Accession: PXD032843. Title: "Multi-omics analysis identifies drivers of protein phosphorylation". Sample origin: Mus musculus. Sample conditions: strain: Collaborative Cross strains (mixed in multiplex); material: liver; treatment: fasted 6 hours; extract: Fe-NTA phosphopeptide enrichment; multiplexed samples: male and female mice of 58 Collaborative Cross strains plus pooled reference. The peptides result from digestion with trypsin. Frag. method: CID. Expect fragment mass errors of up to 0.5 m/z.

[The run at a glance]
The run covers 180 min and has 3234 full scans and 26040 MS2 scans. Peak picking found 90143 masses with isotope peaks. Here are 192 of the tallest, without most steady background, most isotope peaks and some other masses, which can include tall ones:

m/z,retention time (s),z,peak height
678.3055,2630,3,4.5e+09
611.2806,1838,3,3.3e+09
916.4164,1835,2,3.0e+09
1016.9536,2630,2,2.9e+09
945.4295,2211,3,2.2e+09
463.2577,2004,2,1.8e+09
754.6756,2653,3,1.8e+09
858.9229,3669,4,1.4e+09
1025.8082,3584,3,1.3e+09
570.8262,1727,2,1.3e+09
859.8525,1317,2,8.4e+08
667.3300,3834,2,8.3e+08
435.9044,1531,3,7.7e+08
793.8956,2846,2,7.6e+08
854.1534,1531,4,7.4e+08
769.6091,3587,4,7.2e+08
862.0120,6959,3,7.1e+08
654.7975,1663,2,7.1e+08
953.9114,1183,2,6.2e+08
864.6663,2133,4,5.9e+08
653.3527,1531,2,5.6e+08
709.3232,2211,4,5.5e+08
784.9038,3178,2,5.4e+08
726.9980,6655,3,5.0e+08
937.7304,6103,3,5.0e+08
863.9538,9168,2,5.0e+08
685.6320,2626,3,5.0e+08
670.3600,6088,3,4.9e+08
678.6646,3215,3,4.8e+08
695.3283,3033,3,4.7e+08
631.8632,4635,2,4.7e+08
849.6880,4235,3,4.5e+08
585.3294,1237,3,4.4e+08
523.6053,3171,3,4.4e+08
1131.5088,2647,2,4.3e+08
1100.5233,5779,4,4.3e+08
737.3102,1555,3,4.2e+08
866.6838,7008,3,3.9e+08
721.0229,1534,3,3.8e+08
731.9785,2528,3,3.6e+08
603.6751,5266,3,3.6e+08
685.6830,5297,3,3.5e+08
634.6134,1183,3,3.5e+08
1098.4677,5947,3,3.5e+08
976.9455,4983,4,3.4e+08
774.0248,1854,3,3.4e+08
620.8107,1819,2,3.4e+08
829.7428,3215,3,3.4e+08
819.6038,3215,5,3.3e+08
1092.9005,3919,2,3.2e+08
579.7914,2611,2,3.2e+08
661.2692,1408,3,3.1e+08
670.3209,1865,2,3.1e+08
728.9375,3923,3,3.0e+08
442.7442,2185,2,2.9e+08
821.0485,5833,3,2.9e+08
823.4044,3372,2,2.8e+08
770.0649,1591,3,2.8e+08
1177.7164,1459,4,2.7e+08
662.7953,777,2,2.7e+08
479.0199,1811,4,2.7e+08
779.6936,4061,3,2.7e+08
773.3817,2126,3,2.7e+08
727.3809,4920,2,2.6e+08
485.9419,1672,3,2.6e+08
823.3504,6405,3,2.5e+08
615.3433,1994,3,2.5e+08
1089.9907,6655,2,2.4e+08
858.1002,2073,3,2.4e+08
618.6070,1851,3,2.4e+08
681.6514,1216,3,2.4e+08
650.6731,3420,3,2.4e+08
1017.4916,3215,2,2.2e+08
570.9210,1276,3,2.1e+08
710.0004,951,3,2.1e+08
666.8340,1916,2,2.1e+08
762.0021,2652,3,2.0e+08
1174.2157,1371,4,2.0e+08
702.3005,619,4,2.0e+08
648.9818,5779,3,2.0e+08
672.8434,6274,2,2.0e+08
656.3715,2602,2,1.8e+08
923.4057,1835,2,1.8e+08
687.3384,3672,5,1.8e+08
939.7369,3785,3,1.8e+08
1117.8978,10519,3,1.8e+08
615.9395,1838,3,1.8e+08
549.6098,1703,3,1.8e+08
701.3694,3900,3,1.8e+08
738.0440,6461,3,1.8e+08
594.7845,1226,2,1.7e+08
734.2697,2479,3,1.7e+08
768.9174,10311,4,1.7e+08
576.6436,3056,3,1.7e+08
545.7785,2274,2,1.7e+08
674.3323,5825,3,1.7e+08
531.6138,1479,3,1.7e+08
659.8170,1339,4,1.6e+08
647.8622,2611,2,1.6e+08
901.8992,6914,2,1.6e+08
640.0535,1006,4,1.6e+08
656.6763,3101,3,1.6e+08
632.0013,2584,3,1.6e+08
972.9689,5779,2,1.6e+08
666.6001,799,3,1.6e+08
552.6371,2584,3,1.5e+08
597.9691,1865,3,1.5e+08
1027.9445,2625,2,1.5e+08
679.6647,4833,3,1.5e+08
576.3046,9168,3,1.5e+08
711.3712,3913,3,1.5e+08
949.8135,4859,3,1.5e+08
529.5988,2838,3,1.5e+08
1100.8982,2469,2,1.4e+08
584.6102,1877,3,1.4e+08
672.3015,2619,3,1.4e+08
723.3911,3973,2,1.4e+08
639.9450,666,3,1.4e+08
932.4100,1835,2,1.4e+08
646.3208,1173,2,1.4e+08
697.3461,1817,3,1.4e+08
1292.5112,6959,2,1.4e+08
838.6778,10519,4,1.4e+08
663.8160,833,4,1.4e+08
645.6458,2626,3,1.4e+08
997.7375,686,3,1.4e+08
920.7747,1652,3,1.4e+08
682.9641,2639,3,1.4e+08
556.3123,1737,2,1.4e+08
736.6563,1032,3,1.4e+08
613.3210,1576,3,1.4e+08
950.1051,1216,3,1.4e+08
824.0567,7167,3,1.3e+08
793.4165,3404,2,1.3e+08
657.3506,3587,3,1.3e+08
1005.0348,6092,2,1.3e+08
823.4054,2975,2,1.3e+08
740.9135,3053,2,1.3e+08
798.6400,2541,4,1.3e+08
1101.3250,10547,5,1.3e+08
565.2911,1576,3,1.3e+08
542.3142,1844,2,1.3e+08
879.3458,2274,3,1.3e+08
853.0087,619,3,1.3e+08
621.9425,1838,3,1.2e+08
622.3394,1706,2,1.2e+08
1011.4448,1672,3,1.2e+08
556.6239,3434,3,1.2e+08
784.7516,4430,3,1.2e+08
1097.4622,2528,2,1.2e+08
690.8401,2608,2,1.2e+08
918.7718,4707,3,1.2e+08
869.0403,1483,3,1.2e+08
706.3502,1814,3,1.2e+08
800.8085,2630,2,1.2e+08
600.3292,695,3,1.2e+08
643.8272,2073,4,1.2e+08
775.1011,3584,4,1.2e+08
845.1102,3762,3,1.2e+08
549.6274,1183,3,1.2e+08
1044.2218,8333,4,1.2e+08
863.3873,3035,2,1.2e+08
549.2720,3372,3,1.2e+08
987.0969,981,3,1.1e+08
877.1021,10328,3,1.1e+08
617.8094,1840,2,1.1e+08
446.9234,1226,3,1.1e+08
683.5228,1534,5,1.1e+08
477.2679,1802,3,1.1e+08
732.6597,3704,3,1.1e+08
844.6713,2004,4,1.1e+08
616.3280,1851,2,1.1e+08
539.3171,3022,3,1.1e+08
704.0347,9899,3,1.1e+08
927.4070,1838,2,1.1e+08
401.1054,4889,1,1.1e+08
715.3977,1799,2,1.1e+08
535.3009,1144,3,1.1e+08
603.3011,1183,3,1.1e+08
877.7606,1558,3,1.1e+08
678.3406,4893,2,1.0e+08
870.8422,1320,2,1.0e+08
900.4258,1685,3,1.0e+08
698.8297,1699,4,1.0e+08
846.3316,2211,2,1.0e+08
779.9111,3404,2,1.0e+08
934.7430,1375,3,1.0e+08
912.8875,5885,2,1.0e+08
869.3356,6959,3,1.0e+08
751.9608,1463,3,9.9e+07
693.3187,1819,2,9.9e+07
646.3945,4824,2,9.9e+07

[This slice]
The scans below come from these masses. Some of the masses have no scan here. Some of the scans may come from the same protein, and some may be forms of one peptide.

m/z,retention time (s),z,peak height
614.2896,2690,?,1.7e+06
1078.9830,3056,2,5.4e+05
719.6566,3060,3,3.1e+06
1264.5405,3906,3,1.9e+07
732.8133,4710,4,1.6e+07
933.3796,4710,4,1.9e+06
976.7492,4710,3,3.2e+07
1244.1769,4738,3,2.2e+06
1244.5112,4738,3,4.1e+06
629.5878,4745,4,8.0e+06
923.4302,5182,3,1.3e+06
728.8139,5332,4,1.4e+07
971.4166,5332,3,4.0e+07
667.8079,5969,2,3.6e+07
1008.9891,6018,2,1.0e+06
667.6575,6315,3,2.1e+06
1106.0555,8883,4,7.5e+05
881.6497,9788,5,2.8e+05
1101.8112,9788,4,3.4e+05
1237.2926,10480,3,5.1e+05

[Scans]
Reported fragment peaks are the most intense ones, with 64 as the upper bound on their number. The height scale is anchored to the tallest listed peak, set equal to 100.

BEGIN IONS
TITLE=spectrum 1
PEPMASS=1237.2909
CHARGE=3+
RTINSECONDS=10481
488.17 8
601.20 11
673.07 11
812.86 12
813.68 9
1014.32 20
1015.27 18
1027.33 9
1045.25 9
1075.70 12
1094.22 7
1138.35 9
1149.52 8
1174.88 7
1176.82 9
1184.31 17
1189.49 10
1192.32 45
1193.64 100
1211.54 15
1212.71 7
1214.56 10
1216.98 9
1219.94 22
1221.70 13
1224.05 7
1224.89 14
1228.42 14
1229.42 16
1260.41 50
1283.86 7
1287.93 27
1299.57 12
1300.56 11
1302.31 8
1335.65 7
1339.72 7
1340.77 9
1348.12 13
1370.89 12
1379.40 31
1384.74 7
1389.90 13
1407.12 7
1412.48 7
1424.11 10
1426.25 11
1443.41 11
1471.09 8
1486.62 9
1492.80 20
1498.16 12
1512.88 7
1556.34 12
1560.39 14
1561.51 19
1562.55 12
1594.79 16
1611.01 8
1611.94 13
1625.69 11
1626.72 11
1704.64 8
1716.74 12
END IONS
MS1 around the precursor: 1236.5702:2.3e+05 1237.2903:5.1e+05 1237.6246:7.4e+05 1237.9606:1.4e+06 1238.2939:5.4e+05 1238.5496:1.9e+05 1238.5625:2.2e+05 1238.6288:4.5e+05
Possible sequences:
  [TMT6plex]-SLEQYDQVPDGVSGTS[Phospho]LPDLATLNEGILLAER (prob. 0.35)
  [TMT6plex]-S[Phospho]LEQYDQVPDGVSGTSLPDLATLNEGILLAER (prob. 0.25)
  [TMT6plex]-SLEQYDQVPDGVS[Phospho]GTSLPDLATLNEGILLAER (prob. 0.15)
  [TMT6plex]-SLEQYDQVPDGVSGT[Phospho]SLPDLATLNEGILLAER (prob. 0.10)
  other (prob. 0.15)
Too few site-determining ions to place the modification firmly.
Source protein: Epidermal growth factor receptor substrate 15-like 1 (Eps15l1, Q60902)
What each peak is (best match): 488.17 -> y4 | 601.20 -> y5 | 1014.32 -> y9 | 1228.42 -> y11 | 1412.48 -> y13 | 812.86 -> y15²⁺ | 1192.32 -> b8 | 1560.39 -> b12 | 1704.64 -> b14 | 1149.52 -> b19²⁺ | 1611.94 -> b28²⁺ | 1260.41 -> y25-H3PO4²⁺ | 1443.41 -> b11-H2O | 1339.72 -> b23-H2O²⁺ | 1075.70 -> y20²⁺ or y21-H3PO4²⁺ | 1211.54 -> y11-NH3 or y23²⁺ | 1299.57 -> y12 or b23-H3PO4²⁺

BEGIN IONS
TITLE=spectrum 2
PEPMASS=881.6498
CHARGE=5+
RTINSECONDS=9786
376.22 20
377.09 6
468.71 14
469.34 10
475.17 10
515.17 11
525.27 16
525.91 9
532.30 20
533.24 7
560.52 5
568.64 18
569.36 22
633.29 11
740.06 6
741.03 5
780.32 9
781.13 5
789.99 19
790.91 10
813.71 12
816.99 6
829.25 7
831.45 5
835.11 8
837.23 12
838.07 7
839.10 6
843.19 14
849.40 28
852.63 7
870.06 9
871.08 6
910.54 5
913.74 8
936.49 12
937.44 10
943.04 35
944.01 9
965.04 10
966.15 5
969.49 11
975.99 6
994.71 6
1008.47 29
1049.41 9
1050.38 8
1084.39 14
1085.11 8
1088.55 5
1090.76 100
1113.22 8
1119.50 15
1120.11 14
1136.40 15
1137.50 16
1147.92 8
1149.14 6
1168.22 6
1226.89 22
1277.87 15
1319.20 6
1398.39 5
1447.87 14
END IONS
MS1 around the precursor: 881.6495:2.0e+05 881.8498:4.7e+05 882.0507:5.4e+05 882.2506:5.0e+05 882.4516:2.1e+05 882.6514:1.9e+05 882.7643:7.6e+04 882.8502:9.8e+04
Possible sequences:
  [TMT6plex]-GIDPPQVLSPDMVPPSERGTPIPDSSSTLAS[Phospho]GEFTGVK[TMT6plex] (prob. 0.20)
  [TMT6plex]-GIDPPQVLSPDMVPPSERGT[Phospho]PIPDSSSTLASGEFTGVK[TMT6plex] (prob. 0.15)
  [TMT6plex]-GIDPPQVLSPDMVPPSERGTPIPDSSS[Phospho]TLASGEFTGVK[TMT6plex] (prob. 0.10)
  [TMT6plex]-GIDPPQVLSPDMVPPSERGTPIPDS[Phospho]SSTLASGEFTGVK[TMT6plex] (prob. 0.10)
  other (prob. 0.45)
Too few site-determining ions to place the modification firmly.
Source protein: Epidermal growth factor receptor substrate 15-like 1 (Eps15l1, Q60902), if the peptide is right
What each peak is (best match): 376.22 -> y1 | 475.17 -> y2 | 532.30 -> y3 | 633.29 -> y4 | 780.32 -> y5 | 910.54 -> y24³⁺ | 943.04 -> y25³⁺ | 975.99 -> y26³⁺ | 515.17 -> b3 | 837.23 -> b6 | 936.49 -> b7 | 1049.41 -> b8 | 1136.40 -> b9 | 789.99 -> b13²⁺ | 1119.50 -> b9-NH3 or y30³⁺ | 377.09 -> y1 M+1 | 533.24 -> y3 M+1 | 781.13 -> y5 M+1 | 838.07 -> b6 M+1 | 937.44 -> b7 M+1

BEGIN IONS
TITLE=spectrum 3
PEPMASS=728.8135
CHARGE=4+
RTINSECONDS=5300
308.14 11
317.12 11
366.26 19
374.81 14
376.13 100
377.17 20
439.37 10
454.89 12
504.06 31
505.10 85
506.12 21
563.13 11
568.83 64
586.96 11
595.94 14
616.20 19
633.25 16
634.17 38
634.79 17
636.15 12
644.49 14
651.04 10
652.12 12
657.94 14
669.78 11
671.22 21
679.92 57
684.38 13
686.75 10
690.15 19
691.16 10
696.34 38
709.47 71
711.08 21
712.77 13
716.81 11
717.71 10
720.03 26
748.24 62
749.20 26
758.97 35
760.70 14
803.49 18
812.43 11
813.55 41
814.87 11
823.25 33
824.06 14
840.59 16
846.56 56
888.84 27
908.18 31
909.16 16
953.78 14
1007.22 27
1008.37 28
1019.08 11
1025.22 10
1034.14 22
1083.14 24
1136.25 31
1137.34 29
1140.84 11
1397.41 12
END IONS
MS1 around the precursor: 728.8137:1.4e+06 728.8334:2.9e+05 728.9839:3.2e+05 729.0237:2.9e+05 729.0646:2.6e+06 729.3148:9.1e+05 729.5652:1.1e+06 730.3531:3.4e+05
Possible sequences:
  [TMT6plex]-FGESEEVEMEVES[Phospho]DEEDQEK[TMT6plex] (prob. 0.99)
Source protein: Splicing factor 3A subunit 1 (Sf3a1, Q8K4Z5)
What each peak is: 376.13 -> y1 | 505.10 -> y2 | 633.25 -> y3 | 317.12 -> y3²⁺ | 748.24 -> y4 | 758.97 -> y10²⁺ | 823.25 -> y11²⁺ | 888.84 -> y12²⁺ | 563.13 -> b3 | 908.18 -> b6 | 1007.22 -> b7 | 1136.25 -> b8 | 634.17 -> b9²⁺ | 616.20 -> y3-NH3 | 504.06 -> b7²⁺ or y6²⁺ | 377.17 -> y1 M+1 | 506.12 -> y2 M+1 | 749.20 -> y4 M+1 | 909.16 -> b6 M+1

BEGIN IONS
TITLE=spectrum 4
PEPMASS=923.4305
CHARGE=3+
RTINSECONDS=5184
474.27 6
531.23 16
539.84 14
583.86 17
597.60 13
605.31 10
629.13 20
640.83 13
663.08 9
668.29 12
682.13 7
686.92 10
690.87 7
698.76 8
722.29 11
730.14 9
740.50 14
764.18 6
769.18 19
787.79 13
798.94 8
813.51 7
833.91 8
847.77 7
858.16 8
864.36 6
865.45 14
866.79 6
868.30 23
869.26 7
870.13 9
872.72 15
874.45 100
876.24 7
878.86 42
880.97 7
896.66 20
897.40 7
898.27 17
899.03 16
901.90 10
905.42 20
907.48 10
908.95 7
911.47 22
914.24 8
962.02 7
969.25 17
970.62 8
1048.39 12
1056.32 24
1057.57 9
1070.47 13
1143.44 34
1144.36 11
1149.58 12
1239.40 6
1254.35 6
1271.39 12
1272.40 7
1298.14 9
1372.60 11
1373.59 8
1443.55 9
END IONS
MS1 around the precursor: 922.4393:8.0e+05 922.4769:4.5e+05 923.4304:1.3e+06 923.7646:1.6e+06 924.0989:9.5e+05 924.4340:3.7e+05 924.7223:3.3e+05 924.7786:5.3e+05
Possible sequences:
  [TMT6plex]-FHDTSS[Phospho]PLMATQSSAETHWAVR (prob. 0.60)
  [TMT6plex]-FHDTS[Phospho]SPLMATQSSAETHWAVR (prob. 0.35)
Too few site-determining ions to place the modification firmly.
Source protein: Epidermal growth factor receptor substrate 15-like 1 (Eps15l1, Q60902)
What each peak is (best match): 531.23 -> y4 | 668.29 -> y5 | 769.18 -> y6 | 898.27 -> y7 | 969.25 -> y8 | 1056.32 -> y9 | 1143.44 -> y10 | 1271.39 -> y11 | 1372.60 -> y12 | 686.92 -> y12²⁺ | 1443.55 -> y13 | 722.29 -> y13²⁺ | 787.79 -> y14²⁺ | 629.13 -> b3 | 730.14 -> b4 | 597.60 -> b8²⁺ | 663.08 -> b9²⁺ | 698.76 -> b10²⁺ | 813.51 -> b12²⁺ | 865.45 -> b21³⁺ | 1254.35 -> y11-NH3 | 764.18 -> b12-H3PO4²⁺ | 847.77 -> b13-H2O²⁺ | 1070.47 -> y19²⁺ or b18-H3PO4²⁺ | 1144.36 -> y10 M+1 | 1272.40 -> y11 M+1 | 1373.59 -> y12 M+1

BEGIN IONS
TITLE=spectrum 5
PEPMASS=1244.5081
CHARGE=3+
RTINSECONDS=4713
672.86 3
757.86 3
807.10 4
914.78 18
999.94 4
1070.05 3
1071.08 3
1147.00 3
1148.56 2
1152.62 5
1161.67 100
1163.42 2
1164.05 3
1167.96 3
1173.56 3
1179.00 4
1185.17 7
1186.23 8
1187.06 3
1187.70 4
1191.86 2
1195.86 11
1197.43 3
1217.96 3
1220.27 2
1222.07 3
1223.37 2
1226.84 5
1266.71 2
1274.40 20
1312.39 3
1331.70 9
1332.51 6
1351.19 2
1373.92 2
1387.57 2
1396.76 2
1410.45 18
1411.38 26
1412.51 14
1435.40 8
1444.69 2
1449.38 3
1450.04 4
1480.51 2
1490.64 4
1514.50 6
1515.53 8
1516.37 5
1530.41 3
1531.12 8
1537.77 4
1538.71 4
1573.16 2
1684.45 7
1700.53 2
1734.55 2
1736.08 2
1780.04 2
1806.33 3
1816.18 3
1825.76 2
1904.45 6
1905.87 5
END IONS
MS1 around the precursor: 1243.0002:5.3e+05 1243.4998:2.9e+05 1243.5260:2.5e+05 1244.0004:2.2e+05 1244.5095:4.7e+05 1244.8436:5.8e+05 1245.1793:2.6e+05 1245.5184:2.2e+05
Possible sequences:
  [TMT6plex]-ADGDS[Phospho]DAEDPGAPPEAVGAGQPEDEEDDAEYFR isolated at M+1 (prob. 0.30)
  [TMT6plex]-ADGDS[Phospho]DAEDPGAPPEAVGAGQ[Deamidated]PEDEEDDAEYFR (prob. 0.25)
  other (prob. 0.45)
The 1 Da shift has two readings: isotope or deamidation.
Source protein: Suppressor of SWI4 1 homolog (Ppan, Q91YU8), if the peptide is right
What each peak is (best match): 1514.50 -> y12 | 757.86 -> y12²⁺ | 914.78 -> y16²⁺ | 1410.45 -> b12 | 1222.07 -> b23²⁺ | 1312.39 -> b12-H3PO4

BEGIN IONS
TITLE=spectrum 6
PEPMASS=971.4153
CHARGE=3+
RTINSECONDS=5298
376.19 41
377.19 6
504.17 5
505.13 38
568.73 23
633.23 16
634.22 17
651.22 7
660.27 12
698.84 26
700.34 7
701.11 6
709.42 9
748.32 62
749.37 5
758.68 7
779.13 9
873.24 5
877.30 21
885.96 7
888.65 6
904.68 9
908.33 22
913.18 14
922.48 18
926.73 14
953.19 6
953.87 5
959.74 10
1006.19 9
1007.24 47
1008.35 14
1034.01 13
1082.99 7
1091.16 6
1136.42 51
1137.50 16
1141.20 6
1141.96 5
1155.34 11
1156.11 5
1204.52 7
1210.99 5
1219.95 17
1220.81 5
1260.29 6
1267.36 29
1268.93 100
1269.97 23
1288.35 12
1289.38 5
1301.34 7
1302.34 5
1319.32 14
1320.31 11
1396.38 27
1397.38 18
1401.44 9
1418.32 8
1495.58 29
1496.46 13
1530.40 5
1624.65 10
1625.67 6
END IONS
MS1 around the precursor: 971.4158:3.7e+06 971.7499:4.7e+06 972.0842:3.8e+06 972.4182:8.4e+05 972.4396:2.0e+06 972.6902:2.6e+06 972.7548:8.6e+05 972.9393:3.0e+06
The same neutral mass as scan 3, in a different charge state and at about the same time. Shared peaks include that scan's b8, b9²⁺, y1, y2, y3, y4, y10²⁺ and y12²⁺.
Possible sequences:
  [TMT6plex]-FGESEEVEMEVES[Phospho]DEEDQEK[TMT6plex] (prob. 0.99)
Source protein: Splicing factor 3A subunit 1 (Sf3a1, Q8K4Z5)
What each peak is: 376.19 -> y1 | 505.13 -> y2 | 633.23 -> y3 | 748.32 -> y4 | 877.30 -> y5 | 1288.35 -> y8 | 758.68 -> y10²⁺ | 888.65 -> y12²⁺ | 953.19 -> y13²⁺ | 779.13 -> b5 | 908.33 -> b6 | 1007.24 -> b7 | 1136.42 -> b8 | 568.73 -> b8²⁺ | 1267.36 -> b9 | 634.22 -> b9²⁺ | 1396.38 -> b10 | 698.84 -> b10²⁺ | 1495.58 -> b11 | 1624.65 -> b12 | 1204.52 -> b18²⁺ | 660.27 -> y9-H3PO4²⁺ | 1034.01 -> b16-H3PO4²⁺ | 1155.34 -> b18-H3PO4²⁺ | 1219.95 -> b19-H3PO4²⁺ | 904.68 -> b14-H3PO4²⁺ or y13-H3PO4²⁺ | 1268.93 -> b19²⁺ or y19²⁺ | 749.37 -> y4 M+1 | 1008.35 -> b7 M+1 | 1137.50 -> b8 M+1 | 1289.38 -> y8 M+1 | 1397.38 -> b10 M+1 | 1496.46 -> b11 M+1 | 1625.67 -> b12 M+1

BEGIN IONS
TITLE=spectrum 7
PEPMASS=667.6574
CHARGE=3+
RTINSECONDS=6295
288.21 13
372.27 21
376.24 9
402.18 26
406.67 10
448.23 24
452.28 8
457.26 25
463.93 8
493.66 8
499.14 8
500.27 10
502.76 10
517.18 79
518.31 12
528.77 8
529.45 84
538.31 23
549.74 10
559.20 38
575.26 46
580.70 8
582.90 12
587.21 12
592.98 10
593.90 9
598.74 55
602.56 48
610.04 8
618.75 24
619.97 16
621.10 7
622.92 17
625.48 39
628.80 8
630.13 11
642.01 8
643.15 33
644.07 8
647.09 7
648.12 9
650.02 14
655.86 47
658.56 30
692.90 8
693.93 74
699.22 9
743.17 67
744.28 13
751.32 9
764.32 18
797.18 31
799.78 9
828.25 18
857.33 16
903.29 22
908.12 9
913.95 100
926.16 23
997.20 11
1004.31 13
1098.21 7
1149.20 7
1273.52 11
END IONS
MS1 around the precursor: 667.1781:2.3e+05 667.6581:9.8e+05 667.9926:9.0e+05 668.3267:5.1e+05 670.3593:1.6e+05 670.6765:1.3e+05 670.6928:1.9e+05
Possible sequences:
  [TMT6plex]-DTIALC[Carbamidomethyl]TAES[Phospho]IDNLR (prob. 0.99)
Source protein: Phospholipid-transporting ATPase 11C (Atp11c, Q9QZW0)
What each peak is: 288.21 -> y2 | 402.18 -> y3 | 517.18 -> y4 | 797.18 -> y6 | 926.16 -> y7 | 463.93 -> y7²⁺ | 997.20 -> y8 | 1098.21 -> y9 | 549.74 -> y9²⁺ | 559.20 -> b3 | 903.29 -> b6 | 452.28 -> b6²⁺ | 1004.31 -> b7 | 502.76 -> b7²⁺ | 538.31 -> b8²⁺ | 602.56 -> b9²⁺ | 857.33 -> b13²⁺ | 913.95 -> b14²⁺ | 699.22 -> y6-H3PO4 | 828.25 -> y7-H3PO4 | 580.70 -> y10-H3PO4²⁺ | 493.66 -> b7-H2O²⁺ | 529.45 -> b8-H2O²⁺ | 693.93 -> b11-H3PO4²⁺ | 751.32 -> b12-H3PO4²⁺ | 630.13 -> y5 or b4 | 743.17 -> b5 or b11²⁺ | 1273.52 -> b10-H3PO4 or y11-H3PO4 | 518.31 -> y4 M+1

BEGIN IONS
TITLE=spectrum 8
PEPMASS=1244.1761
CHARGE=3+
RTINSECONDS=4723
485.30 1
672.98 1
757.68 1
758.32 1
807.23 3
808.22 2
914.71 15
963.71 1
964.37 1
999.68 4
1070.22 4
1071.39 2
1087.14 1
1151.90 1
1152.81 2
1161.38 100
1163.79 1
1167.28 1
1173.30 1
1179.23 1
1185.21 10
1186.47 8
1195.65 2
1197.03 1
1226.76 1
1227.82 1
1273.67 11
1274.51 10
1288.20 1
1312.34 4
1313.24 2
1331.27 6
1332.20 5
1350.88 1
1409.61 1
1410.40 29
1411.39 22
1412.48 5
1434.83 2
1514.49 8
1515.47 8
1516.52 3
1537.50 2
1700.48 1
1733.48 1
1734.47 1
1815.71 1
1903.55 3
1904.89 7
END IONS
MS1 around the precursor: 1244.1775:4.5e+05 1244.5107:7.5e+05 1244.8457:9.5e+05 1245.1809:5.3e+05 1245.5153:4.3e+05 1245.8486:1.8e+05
Possible sequences:
  [TMT6plex]-ADGDS[Phospho]DAEDPGAPPEAVGAGQPEDEEDDAEYFR (prob. 0.90)
Source protein: Suppressor of SWI4 1 homolog (Ppan, Q91YU8)
What each peak is: 1514.49 -> y12 | 914.71 -> y16²⁺ | 999.68 -> y18²⁺ | 1161.38 -> y21²⁺ | 1273.67 -> y24²⁺ | 1331.27 -> y25²⁺ | 1070.22 -> b8 | 1185.21 -> b9 | 1410.40 -> b12 | 1903.55 -> b17 | 1312.34 -> b12-H3PO4 | 1071.39 -> b8 M+1 | 1313.24 -> b12-H3PO4 M+1 | 1411.39 -> b12 M+1

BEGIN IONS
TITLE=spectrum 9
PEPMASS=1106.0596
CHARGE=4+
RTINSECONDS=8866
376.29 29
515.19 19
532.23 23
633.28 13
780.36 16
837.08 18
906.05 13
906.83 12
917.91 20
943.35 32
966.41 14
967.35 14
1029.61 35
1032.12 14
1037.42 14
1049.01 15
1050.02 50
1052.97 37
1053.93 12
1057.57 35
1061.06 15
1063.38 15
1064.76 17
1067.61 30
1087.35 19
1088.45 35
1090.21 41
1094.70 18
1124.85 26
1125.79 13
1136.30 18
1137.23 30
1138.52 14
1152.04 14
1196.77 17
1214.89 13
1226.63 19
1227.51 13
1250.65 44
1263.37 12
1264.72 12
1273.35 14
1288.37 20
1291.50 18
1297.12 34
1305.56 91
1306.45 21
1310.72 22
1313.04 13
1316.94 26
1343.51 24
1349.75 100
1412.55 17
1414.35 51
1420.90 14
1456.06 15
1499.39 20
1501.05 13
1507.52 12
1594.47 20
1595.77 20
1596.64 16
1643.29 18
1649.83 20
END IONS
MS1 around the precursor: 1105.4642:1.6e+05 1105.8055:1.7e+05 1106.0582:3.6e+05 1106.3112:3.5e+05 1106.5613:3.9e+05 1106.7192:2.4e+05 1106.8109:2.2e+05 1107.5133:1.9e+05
Possible sequences:
  [TMT6plex]-GIDPPQVLSPDM[Oxidation]VPPSERGT[Phospho]PIPDSSSTLASGEFTGVK[TMT6plex] isolated at M+1 (prob. 0.25)
  [TMT6plex]-GIDPPQVLS[Phospho]PDM[Oxidation]VPPSERGTPIPDSSSTLASGEFTGVK[TMT6plex] isolated at M+1 (prob. 0.15)
  [TMT6plex]-GIDPPQVLSPDM[Oxidation]VPPSERGTPIPDSSS[Phospho]TLASGEFTGVK[TMT6plex] isolated at M+1 (prob. 0.10)
  [TMT6plex]-GIDPPQVLSPDM[Oxidation]VPPSERGTPIPDS[Phospho]SSTLASGEFTGVK[TMT6plex] isolated at M+1 (prob. 0.10)
  other (prob. 0.40)
Too few site-determining ions to place the modification firmly.
Source protein: Epidermal growth factor receptor substrate 15-like 1 (Eps15l1, Q60902), if the peptide is right
What each peak is (best match): 376.29 -> y1 | 532.23 -> y3 | 633.28 -> y4 | 780.36 -> y5 | 966.41 -> y7 | 1273.35 -> y22²⁺ | 1316.94 -> y23²⁺ | 1594.47 -> y28²⁺ | 1063.38 -> y28³⁺ | 515.19 -> b3 | 1305.56 -> b22²⁺ | 1052.97 -> y19-H3PO4²⁺ | 1124.85 -> y30³⁺ or y9

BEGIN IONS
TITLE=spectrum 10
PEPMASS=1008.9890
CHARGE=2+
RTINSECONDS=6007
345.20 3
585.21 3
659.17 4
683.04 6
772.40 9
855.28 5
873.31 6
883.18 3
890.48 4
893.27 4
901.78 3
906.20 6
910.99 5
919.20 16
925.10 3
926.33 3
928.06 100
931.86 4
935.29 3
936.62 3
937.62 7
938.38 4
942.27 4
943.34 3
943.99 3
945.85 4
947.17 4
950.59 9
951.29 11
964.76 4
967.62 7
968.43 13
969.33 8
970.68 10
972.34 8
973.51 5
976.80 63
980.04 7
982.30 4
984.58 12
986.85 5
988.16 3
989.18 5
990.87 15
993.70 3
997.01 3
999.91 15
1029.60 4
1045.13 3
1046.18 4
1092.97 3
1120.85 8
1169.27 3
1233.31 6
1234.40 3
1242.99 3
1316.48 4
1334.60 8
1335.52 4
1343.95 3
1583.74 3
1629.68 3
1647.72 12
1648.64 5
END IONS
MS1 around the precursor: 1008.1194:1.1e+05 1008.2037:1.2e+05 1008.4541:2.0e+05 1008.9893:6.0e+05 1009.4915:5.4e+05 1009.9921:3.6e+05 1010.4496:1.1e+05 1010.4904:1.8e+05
Possible sequences:
  [TMT6plex]-DVTNLTVGGFTPM[Oxidation]S[Phospho]PR (prob. 0.98)
Source protein: Transcription elongation factor SPT5 (Supt5h, O55201)
What each peak is: 683.04 -> y5 | 988.16 -> y8 | 1045.13 -> y9 | 345.20 -> b1 | 659.17 -> b4 | 772.40 -> b5 | 873.31 -> b6 | 972.34 -> b7 | 1029.60 -> b8 | 1233.31 -> b10 | 1334.60 -> b11 | 585.21 -> y5-H3PO4 | 947.17 -> y9-H3PO4 | 1046.18 -> y10-H3PO4 | 855.28 -> b6-H2O | 1316.48 -> b11-H2O | 1647.72 -> b14-H3PO4 | 999.91 -> prec-H2O²⁺ | 973.51 -> b7 M+1 | 1234.40 -> b10 M+1 | 1335.52 -> b11 M+1 | 1648.64 -> b14-H3PO4 M+1

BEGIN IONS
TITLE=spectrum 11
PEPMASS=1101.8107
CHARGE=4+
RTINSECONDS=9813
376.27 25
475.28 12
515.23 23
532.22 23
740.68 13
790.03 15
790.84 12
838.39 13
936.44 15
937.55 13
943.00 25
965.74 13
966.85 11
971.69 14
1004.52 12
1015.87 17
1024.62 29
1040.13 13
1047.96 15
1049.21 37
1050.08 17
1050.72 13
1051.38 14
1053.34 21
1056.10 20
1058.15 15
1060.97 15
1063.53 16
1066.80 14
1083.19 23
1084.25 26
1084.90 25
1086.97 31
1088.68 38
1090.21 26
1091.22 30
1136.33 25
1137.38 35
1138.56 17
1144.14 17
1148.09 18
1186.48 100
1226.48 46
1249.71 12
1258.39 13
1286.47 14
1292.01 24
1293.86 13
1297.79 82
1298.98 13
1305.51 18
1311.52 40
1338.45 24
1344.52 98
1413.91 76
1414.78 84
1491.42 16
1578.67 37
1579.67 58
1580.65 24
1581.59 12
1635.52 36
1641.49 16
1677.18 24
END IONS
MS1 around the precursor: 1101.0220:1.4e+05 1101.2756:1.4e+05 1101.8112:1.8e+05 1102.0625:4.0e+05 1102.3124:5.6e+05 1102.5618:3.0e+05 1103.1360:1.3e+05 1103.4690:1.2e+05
Possible sequences:
  [TMT6plex]-GIDPPQVLSPDMVPPSERGTPIPDSSSTLAS[Phospho]GEFTGVK[TMT6plex] (prob. 0.25)
  [TMT6plex]-GIDPPQVLSPDMVPPSERGTPIPDSSS[Phospho]TLASGEFTGVK[TMT6plex] (prob. 0.15)
  [TMT6plex]-GIDPPQVLSPDMVPPSERGTPIPDSS[Phospho]STLASGEFTGVK[TMT6plex] (prob. 0.15)
  [TMT6plex]-GIDPPQVLSPDMVPPSERGTPIPDS[Phospho]SSTLASGEFTGVK[TMT6plex] (prob. 0.10)
  other (prob. 0.35)
Too few site-determining ions to place the modification firmly.
Source protein: Epidermal growth factor receptor substrate 15-like 1 (Eps15l1, Q60902), if the peptide is right
What each peak is (best match): 376.27 -> y1 | 475.28 -> y2 | 532.22 -> y3 | 1051.38 -> y18²⁺ | 1413.91 -> y25²⁺ | 1090.21 -> y29³⁺ | 936.44 -> b7 | 1049.21 -> b8 | 1136.33 -> b9 | 1578.67 -> b13 | 1305.51 -> b23²⁺ | 515.23 -> b3 or y3-NH3 | 943.00 -> y25³⁺ or y26-H3PO4³⁺ | 1050.08 -> b8 M+1

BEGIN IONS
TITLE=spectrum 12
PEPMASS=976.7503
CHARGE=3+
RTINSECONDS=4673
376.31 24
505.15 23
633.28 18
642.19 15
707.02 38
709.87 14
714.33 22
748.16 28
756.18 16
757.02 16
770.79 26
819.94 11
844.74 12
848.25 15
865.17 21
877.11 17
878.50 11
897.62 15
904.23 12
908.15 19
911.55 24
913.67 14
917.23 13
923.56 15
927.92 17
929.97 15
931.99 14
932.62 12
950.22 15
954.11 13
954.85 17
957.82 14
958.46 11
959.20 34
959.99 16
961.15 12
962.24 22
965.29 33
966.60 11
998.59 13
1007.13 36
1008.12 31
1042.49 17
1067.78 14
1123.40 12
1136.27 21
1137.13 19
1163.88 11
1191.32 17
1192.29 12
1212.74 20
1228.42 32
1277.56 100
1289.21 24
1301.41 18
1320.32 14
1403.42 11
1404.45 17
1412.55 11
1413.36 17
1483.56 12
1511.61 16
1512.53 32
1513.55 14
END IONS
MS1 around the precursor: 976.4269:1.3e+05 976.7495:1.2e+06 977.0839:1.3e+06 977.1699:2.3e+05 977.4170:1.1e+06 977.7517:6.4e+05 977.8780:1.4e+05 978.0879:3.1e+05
Compared with scan 3, the neutral mass is about 16.00 Da heavier. Shared peaks include scan 3's b6, b7, b8, y2, y3 and y4.
Possible sequences:
  [TMT6plex]-FGESEEVEM[Oxidation]EVES[Phospho]DEEDQEK[TMT6plex] (prob. 0.99)
Source protein: Splicing factor 3A subunit 1 (Sf3a1, Q8K4Z5)
What each peak is: 505.15 -> y2 | 633.28 -> y3 | 748.16 -> y4 | 877.11 -> y5 | 908.15 -> b6 | 1007.13 -> b7 | 1136.27 -> b8 | 707.02 -> b10²⁺ | 756.18 -> b11²⁺ | 904.23 -> b13²⁺ | 1212.74 -> b18²⁺ | 1228.42 -> b19-H3PO4²⁺ | 962.24 -> b14²⁺ or y14-H3PO4²⁺ | 1137.13 -> b8 M+1

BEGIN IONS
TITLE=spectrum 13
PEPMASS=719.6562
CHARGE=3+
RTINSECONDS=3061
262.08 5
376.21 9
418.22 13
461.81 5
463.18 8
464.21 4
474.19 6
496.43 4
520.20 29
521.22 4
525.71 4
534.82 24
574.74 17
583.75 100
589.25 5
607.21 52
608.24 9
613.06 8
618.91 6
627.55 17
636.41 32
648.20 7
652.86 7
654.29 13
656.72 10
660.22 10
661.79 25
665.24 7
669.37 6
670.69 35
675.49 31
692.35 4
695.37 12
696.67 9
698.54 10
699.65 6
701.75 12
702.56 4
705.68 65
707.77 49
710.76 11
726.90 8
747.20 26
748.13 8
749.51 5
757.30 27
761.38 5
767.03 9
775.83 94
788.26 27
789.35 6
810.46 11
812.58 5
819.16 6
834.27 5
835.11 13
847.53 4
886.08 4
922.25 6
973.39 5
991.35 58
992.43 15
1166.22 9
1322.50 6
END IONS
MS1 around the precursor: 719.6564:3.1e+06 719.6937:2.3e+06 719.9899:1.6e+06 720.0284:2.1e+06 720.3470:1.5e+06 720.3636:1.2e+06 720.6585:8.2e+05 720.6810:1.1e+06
Possible sequences:
  [TMT6plex]-GSQGTSPFPM[Oxidation]SPPS[Phospho]PDSR (prob. 0.98)
Source protein: Liprin-beta-1 (Ppfibp1, Q8C8U0)
What each peak is: 262.08 -> y2 | 835.11 -> y7 | 418.22 -> y7²⁺ | 922.25 -> y8 | 461.81 -> y8²⁺ | 1166.22 -> y10 | 583.75 -> y10²⁺ | 705.68 -> y12²⁺ | 660.22 -> b5 | 747.20 -> b6 | 991.35 -> b8 | 1322.50 -> b11 | 661.79 -> b11²⁺ | 710.76 -> b12²⁺ | 574.74 -> y10-H2O²⁺ | 648.20 -> y11-H2O²⁺ | 656.72 -> y12-H3PO4²⁺ | 696.67 -> y12-H2O²⁺ | 819.16 -> y15-H2O²⁺ | 973.39 -> b8-H2O | 652.86 -> b11-H2O²⁺ | 534.82 -> y10-H3PO4²⁺ or y9²⁺ | 748.13 -> b6 M+1 | 992.43 -> b8 M+1

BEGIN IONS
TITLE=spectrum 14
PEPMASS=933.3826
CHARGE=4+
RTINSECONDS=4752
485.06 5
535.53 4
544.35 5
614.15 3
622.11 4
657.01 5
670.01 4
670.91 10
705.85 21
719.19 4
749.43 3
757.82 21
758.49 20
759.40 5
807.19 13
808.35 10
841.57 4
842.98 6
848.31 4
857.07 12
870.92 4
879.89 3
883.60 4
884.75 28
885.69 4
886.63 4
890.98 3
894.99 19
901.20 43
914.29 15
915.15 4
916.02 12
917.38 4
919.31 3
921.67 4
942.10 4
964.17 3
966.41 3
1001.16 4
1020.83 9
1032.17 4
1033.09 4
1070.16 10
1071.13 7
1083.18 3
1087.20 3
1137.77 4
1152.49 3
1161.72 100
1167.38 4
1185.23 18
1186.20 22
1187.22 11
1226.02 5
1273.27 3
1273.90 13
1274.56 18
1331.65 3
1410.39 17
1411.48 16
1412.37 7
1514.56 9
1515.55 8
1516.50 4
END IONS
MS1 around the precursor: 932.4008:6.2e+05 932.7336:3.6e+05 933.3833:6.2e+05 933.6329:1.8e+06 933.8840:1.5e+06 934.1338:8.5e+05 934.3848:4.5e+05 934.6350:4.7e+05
Same neutral mass as scan 8, in a different charge state and at about the same time. The peaks in common include that scan's b8, b9, b12, y12, y16²⁺ and y24²⁺.
Possible sequences:
  [TMT6plex]-ADGDS[Phospho]DAEDPGAPPEAVGAGQPEDEEDDAEYFR (prob. 0.90)
Source protein: Suppressor of SWI4 1 homolog (Ppan, Q91YU8)
What each peak is: 485.06 -> y3 | 614.15 -> y4 | 1514.56 -> y12 | 757.82 -> y12²⁺ | 914.29 -> y16²⁺ | 1273.90 -> y24²⁺ | 1070.16 -> b8 | 1185.23 -> b9 | 1410.39 -> b12 | 1087.20 -> b9-H3PO4 | 1071.13 -> b8 M+1 | 1411.48 -> b12 M+1 | 1515.55 -> y12 M+1

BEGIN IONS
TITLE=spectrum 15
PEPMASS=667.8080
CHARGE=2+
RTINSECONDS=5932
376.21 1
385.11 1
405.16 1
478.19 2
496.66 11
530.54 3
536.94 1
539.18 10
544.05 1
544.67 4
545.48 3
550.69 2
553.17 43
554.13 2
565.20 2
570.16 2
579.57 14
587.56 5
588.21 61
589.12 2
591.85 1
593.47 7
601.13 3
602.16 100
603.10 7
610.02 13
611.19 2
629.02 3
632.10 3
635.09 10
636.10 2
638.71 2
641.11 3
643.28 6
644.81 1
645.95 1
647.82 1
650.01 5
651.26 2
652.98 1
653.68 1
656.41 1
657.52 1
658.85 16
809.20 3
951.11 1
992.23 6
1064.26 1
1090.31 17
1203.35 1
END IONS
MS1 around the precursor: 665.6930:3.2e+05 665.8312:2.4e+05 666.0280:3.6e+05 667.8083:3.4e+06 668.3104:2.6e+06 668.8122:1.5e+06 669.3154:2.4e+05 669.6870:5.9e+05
Possible sequences:
  [TMT6plex]-TFSDES[Phospho]NIL (prob. 0.90)
Source protein: Phospholipid-transporting ATPase 11C (Atp11c, Q9QZW0)
What each peak is: 809.20 -> b5 | 1090.31 -> b7 | 992.23 -> b7-H3PO4 | 658.85 -> prec-H2O²⁺

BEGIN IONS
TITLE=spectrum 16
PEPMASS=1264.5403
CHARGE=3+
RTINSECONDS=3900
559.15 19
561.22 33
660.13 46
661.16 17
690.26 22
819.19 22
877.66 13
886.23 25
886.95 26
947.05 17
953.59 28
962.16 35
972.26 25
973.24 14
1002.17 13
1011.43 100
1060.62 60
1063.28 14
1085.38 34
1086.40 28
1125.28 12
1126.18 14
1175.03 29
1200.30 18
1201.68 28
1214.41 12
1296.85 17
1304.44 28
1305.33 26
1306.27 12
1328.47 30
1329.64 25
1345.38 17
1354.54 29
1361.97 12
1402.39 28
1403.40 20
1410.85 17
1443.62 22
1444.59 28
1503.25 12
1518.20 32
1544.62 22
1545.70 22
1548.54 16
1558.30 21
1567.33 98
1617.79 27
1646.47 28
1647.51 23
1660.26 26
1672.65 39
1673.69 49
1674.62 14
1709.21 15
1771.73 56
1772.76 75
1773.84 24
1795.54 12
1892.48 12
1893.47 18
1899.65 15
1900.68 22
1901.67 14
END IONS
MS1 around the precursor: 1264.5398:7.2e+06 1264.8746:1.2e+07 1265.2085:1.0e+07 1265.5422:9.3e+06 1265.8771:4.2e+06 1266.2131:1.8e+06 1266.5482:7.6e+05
Possible sequences:
  [TMT6plex]-AEETPSQLDQDTQVQDMDEGS[Phospho]DDEEEGQK[TMT6plex] (prob. 0.99)
Source protein: Splicing factor 3A subunit 1 (Sf3a1, Q8K4Z5)
What each peak is: 561.22 -> y3 | 690.26 -> y4 | 819.19 -> y5 | 1063.28 -> y7 | 1345.38 -> y9 | 1402.39 -> y10 | 1646.47 -> y12 | 1892.48 -> y14 | 947.05 -> y14²⁺ | 1060.62 -> y16²⁺ | 1175.03 -> y18²⁺ | 1296.85 -> y20²⁺ | 1410.85 -> y22²⁺ | 1518.20 -> y24²⁺ | 559.15 -> b3 | 660.13 -> b4 | 972.26 -> b7 | 1085.38 -> b8 | 1328.47 -> b10 | 1443.62 -> b11 | 1544.62 -> b12 | 1672.65 -> b13 | 1771.73 -> b14 | 886.23 -> b14²⁺ | 1899.65 -> b15 | 1304.44 -> y10-H3PO4 | 1548.54 -> y12-H3PO4 | 1567.33 -> b26-H3PO4²⁺ | 661.16 -> b4 M+1 | 973.24 -> b7 M+1 | 1086.40 -> b8 M+1 | 1305.33 -> y10-H3PO4 M+1 | 1329.64 -> b10 M+1 | 1403.40 -> y10 M+1 | 1545.70 -> b12 M+1 | 1647.51 -> y12 M+1 | 1673.69 -> b13 M+1 | 1772.76 -> b14 M+1

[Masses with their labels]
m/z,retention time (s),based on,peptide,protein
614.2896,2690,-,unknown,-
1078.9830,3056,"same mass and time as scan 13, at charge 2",[TMT6plex]-GSQGTSPFPM[Oxidation]SPPS[Phospho]PDSR,Ppfibp1
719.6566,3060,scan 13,[TMT6plex]-GSQGTSPFPM[Oxidation]SPPS[Phospho]PDSR,Ppfibp1
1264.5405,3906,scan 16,[TMT6plex]-AEETPSQLDQDTQVQDMDEGS[Phospho]DDEEEGQK[TMT6plex],Sf3a1
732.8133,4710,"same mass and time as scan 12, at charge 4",[TMT6plex]-FGESEEVEM[Oxidation]EVES[Phospho]DEEDQEK[TMT6plex],Sf3a1
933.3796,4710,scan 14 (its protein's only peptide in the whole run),[TMT6plex]-ADGDS[Phospho]DAEDPGAPPEAVGAGQPEDEEDDAEYFR,Ppan (rests on one peptide)
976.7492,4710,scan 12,[TMT6plex]-FGESEEVEM[Oxidation]EVES[Phospho]DEEDQEK[TMT6plex],Sf3a1
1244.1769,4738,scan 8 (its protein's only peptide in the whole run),[TMT6plex]-ADGDS[Phospho]DAEDPGAPPEAVGAGQPEDEEDDAEYFR,Ppan (rests on one peptide)
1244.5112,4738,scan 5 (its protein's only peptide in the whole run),[TMT6plex]-ADGDS[Phospho]DAEDPGAPPEAVGAGQPEDEEDDAEYFR isolated at M+1 (only a guess),"Ppan, if the peptide is right (rests on one peptide)"
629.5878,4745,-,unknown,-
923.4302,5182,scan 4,[TMT6plex]-FHDTSS[Phospho]PLMATQSSAETHWAVR (site uncertain),Eps15l1
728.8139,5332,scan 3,[TMT6plex]-FGESEEVEMEVES[Phospho]DEEDQEK[TMT6plex],Sf3a1
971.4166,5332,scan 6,[TMT6plex]-FGESEEVEMEVES[Phospho]DEEDQEK[TMT6plex],Sf3a1
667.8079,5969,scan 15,[TMT6plex]-TFSDES[Phospho]NIL,Atp11c
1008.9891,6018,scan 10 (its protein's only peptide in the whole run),[TMT6plex]-DVTNLTVGGFTPM[Oxidation]S[Phospho]PR,Supt5h (rests on one peptide)
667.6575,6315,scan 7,[TMT6plex]-DTIALC[Carbamidomethyl]TAES[Phospho]IDNLR,Atp11c
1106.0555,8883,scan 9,[TMT6plex]-GIDPPQVLSPDM[Oxidation]VPPSERGT[Phospho]PIPDSSSTLASGEFTGVK[TMT6plex] isolated at M+1 (only a guess),"Eps15l1, if the peptide is right"
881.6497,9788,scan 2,[TMT6plex]-GIDPPQVLSPDMVPPSERGTPIPDSSSTLAS[Phospho]GEFTGVK[TMT6plex] (only a guess),"Eps15l1, if the peptide is right"
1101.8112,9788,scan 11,[TMT6plex]-GIDPPQVLSPDMVPPSERGTPIPDSSSTLAS[Phospho]GEFTGVK[TMT6plex] (only a guess),"Eps15l1, if the peptide is right"
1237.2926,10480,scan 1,[TMT6plex]-SLEQYDQVPDGVSGTS[Phospho]LPDLATLNEGILLAER (site uncertain),Eps15l1

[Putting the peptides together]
- Scans 1 and 4: 2 peptides of Epidermal growth factor receptor substrate 15-like 1 (Eps15l1, Q60902). These scans cover residues 103-124 and 558-589 of its 907 residues. Scans 2, 9 and 11 may belong here too.
- Scans 3, 6, 12 and 16: 2 peptides of Splicing factor 3A subunit 1 (Sf3a1, Q8K4Z5). These scans cover residues 317-365 of its 791 residues.
- Scans 7 and 15: 2 peptides of Phospholipid-transporting ATPase 11C (Atp11c, Q9QZW0). These scans cover residues 192-206 and 1121-1129 of its 1129 residues.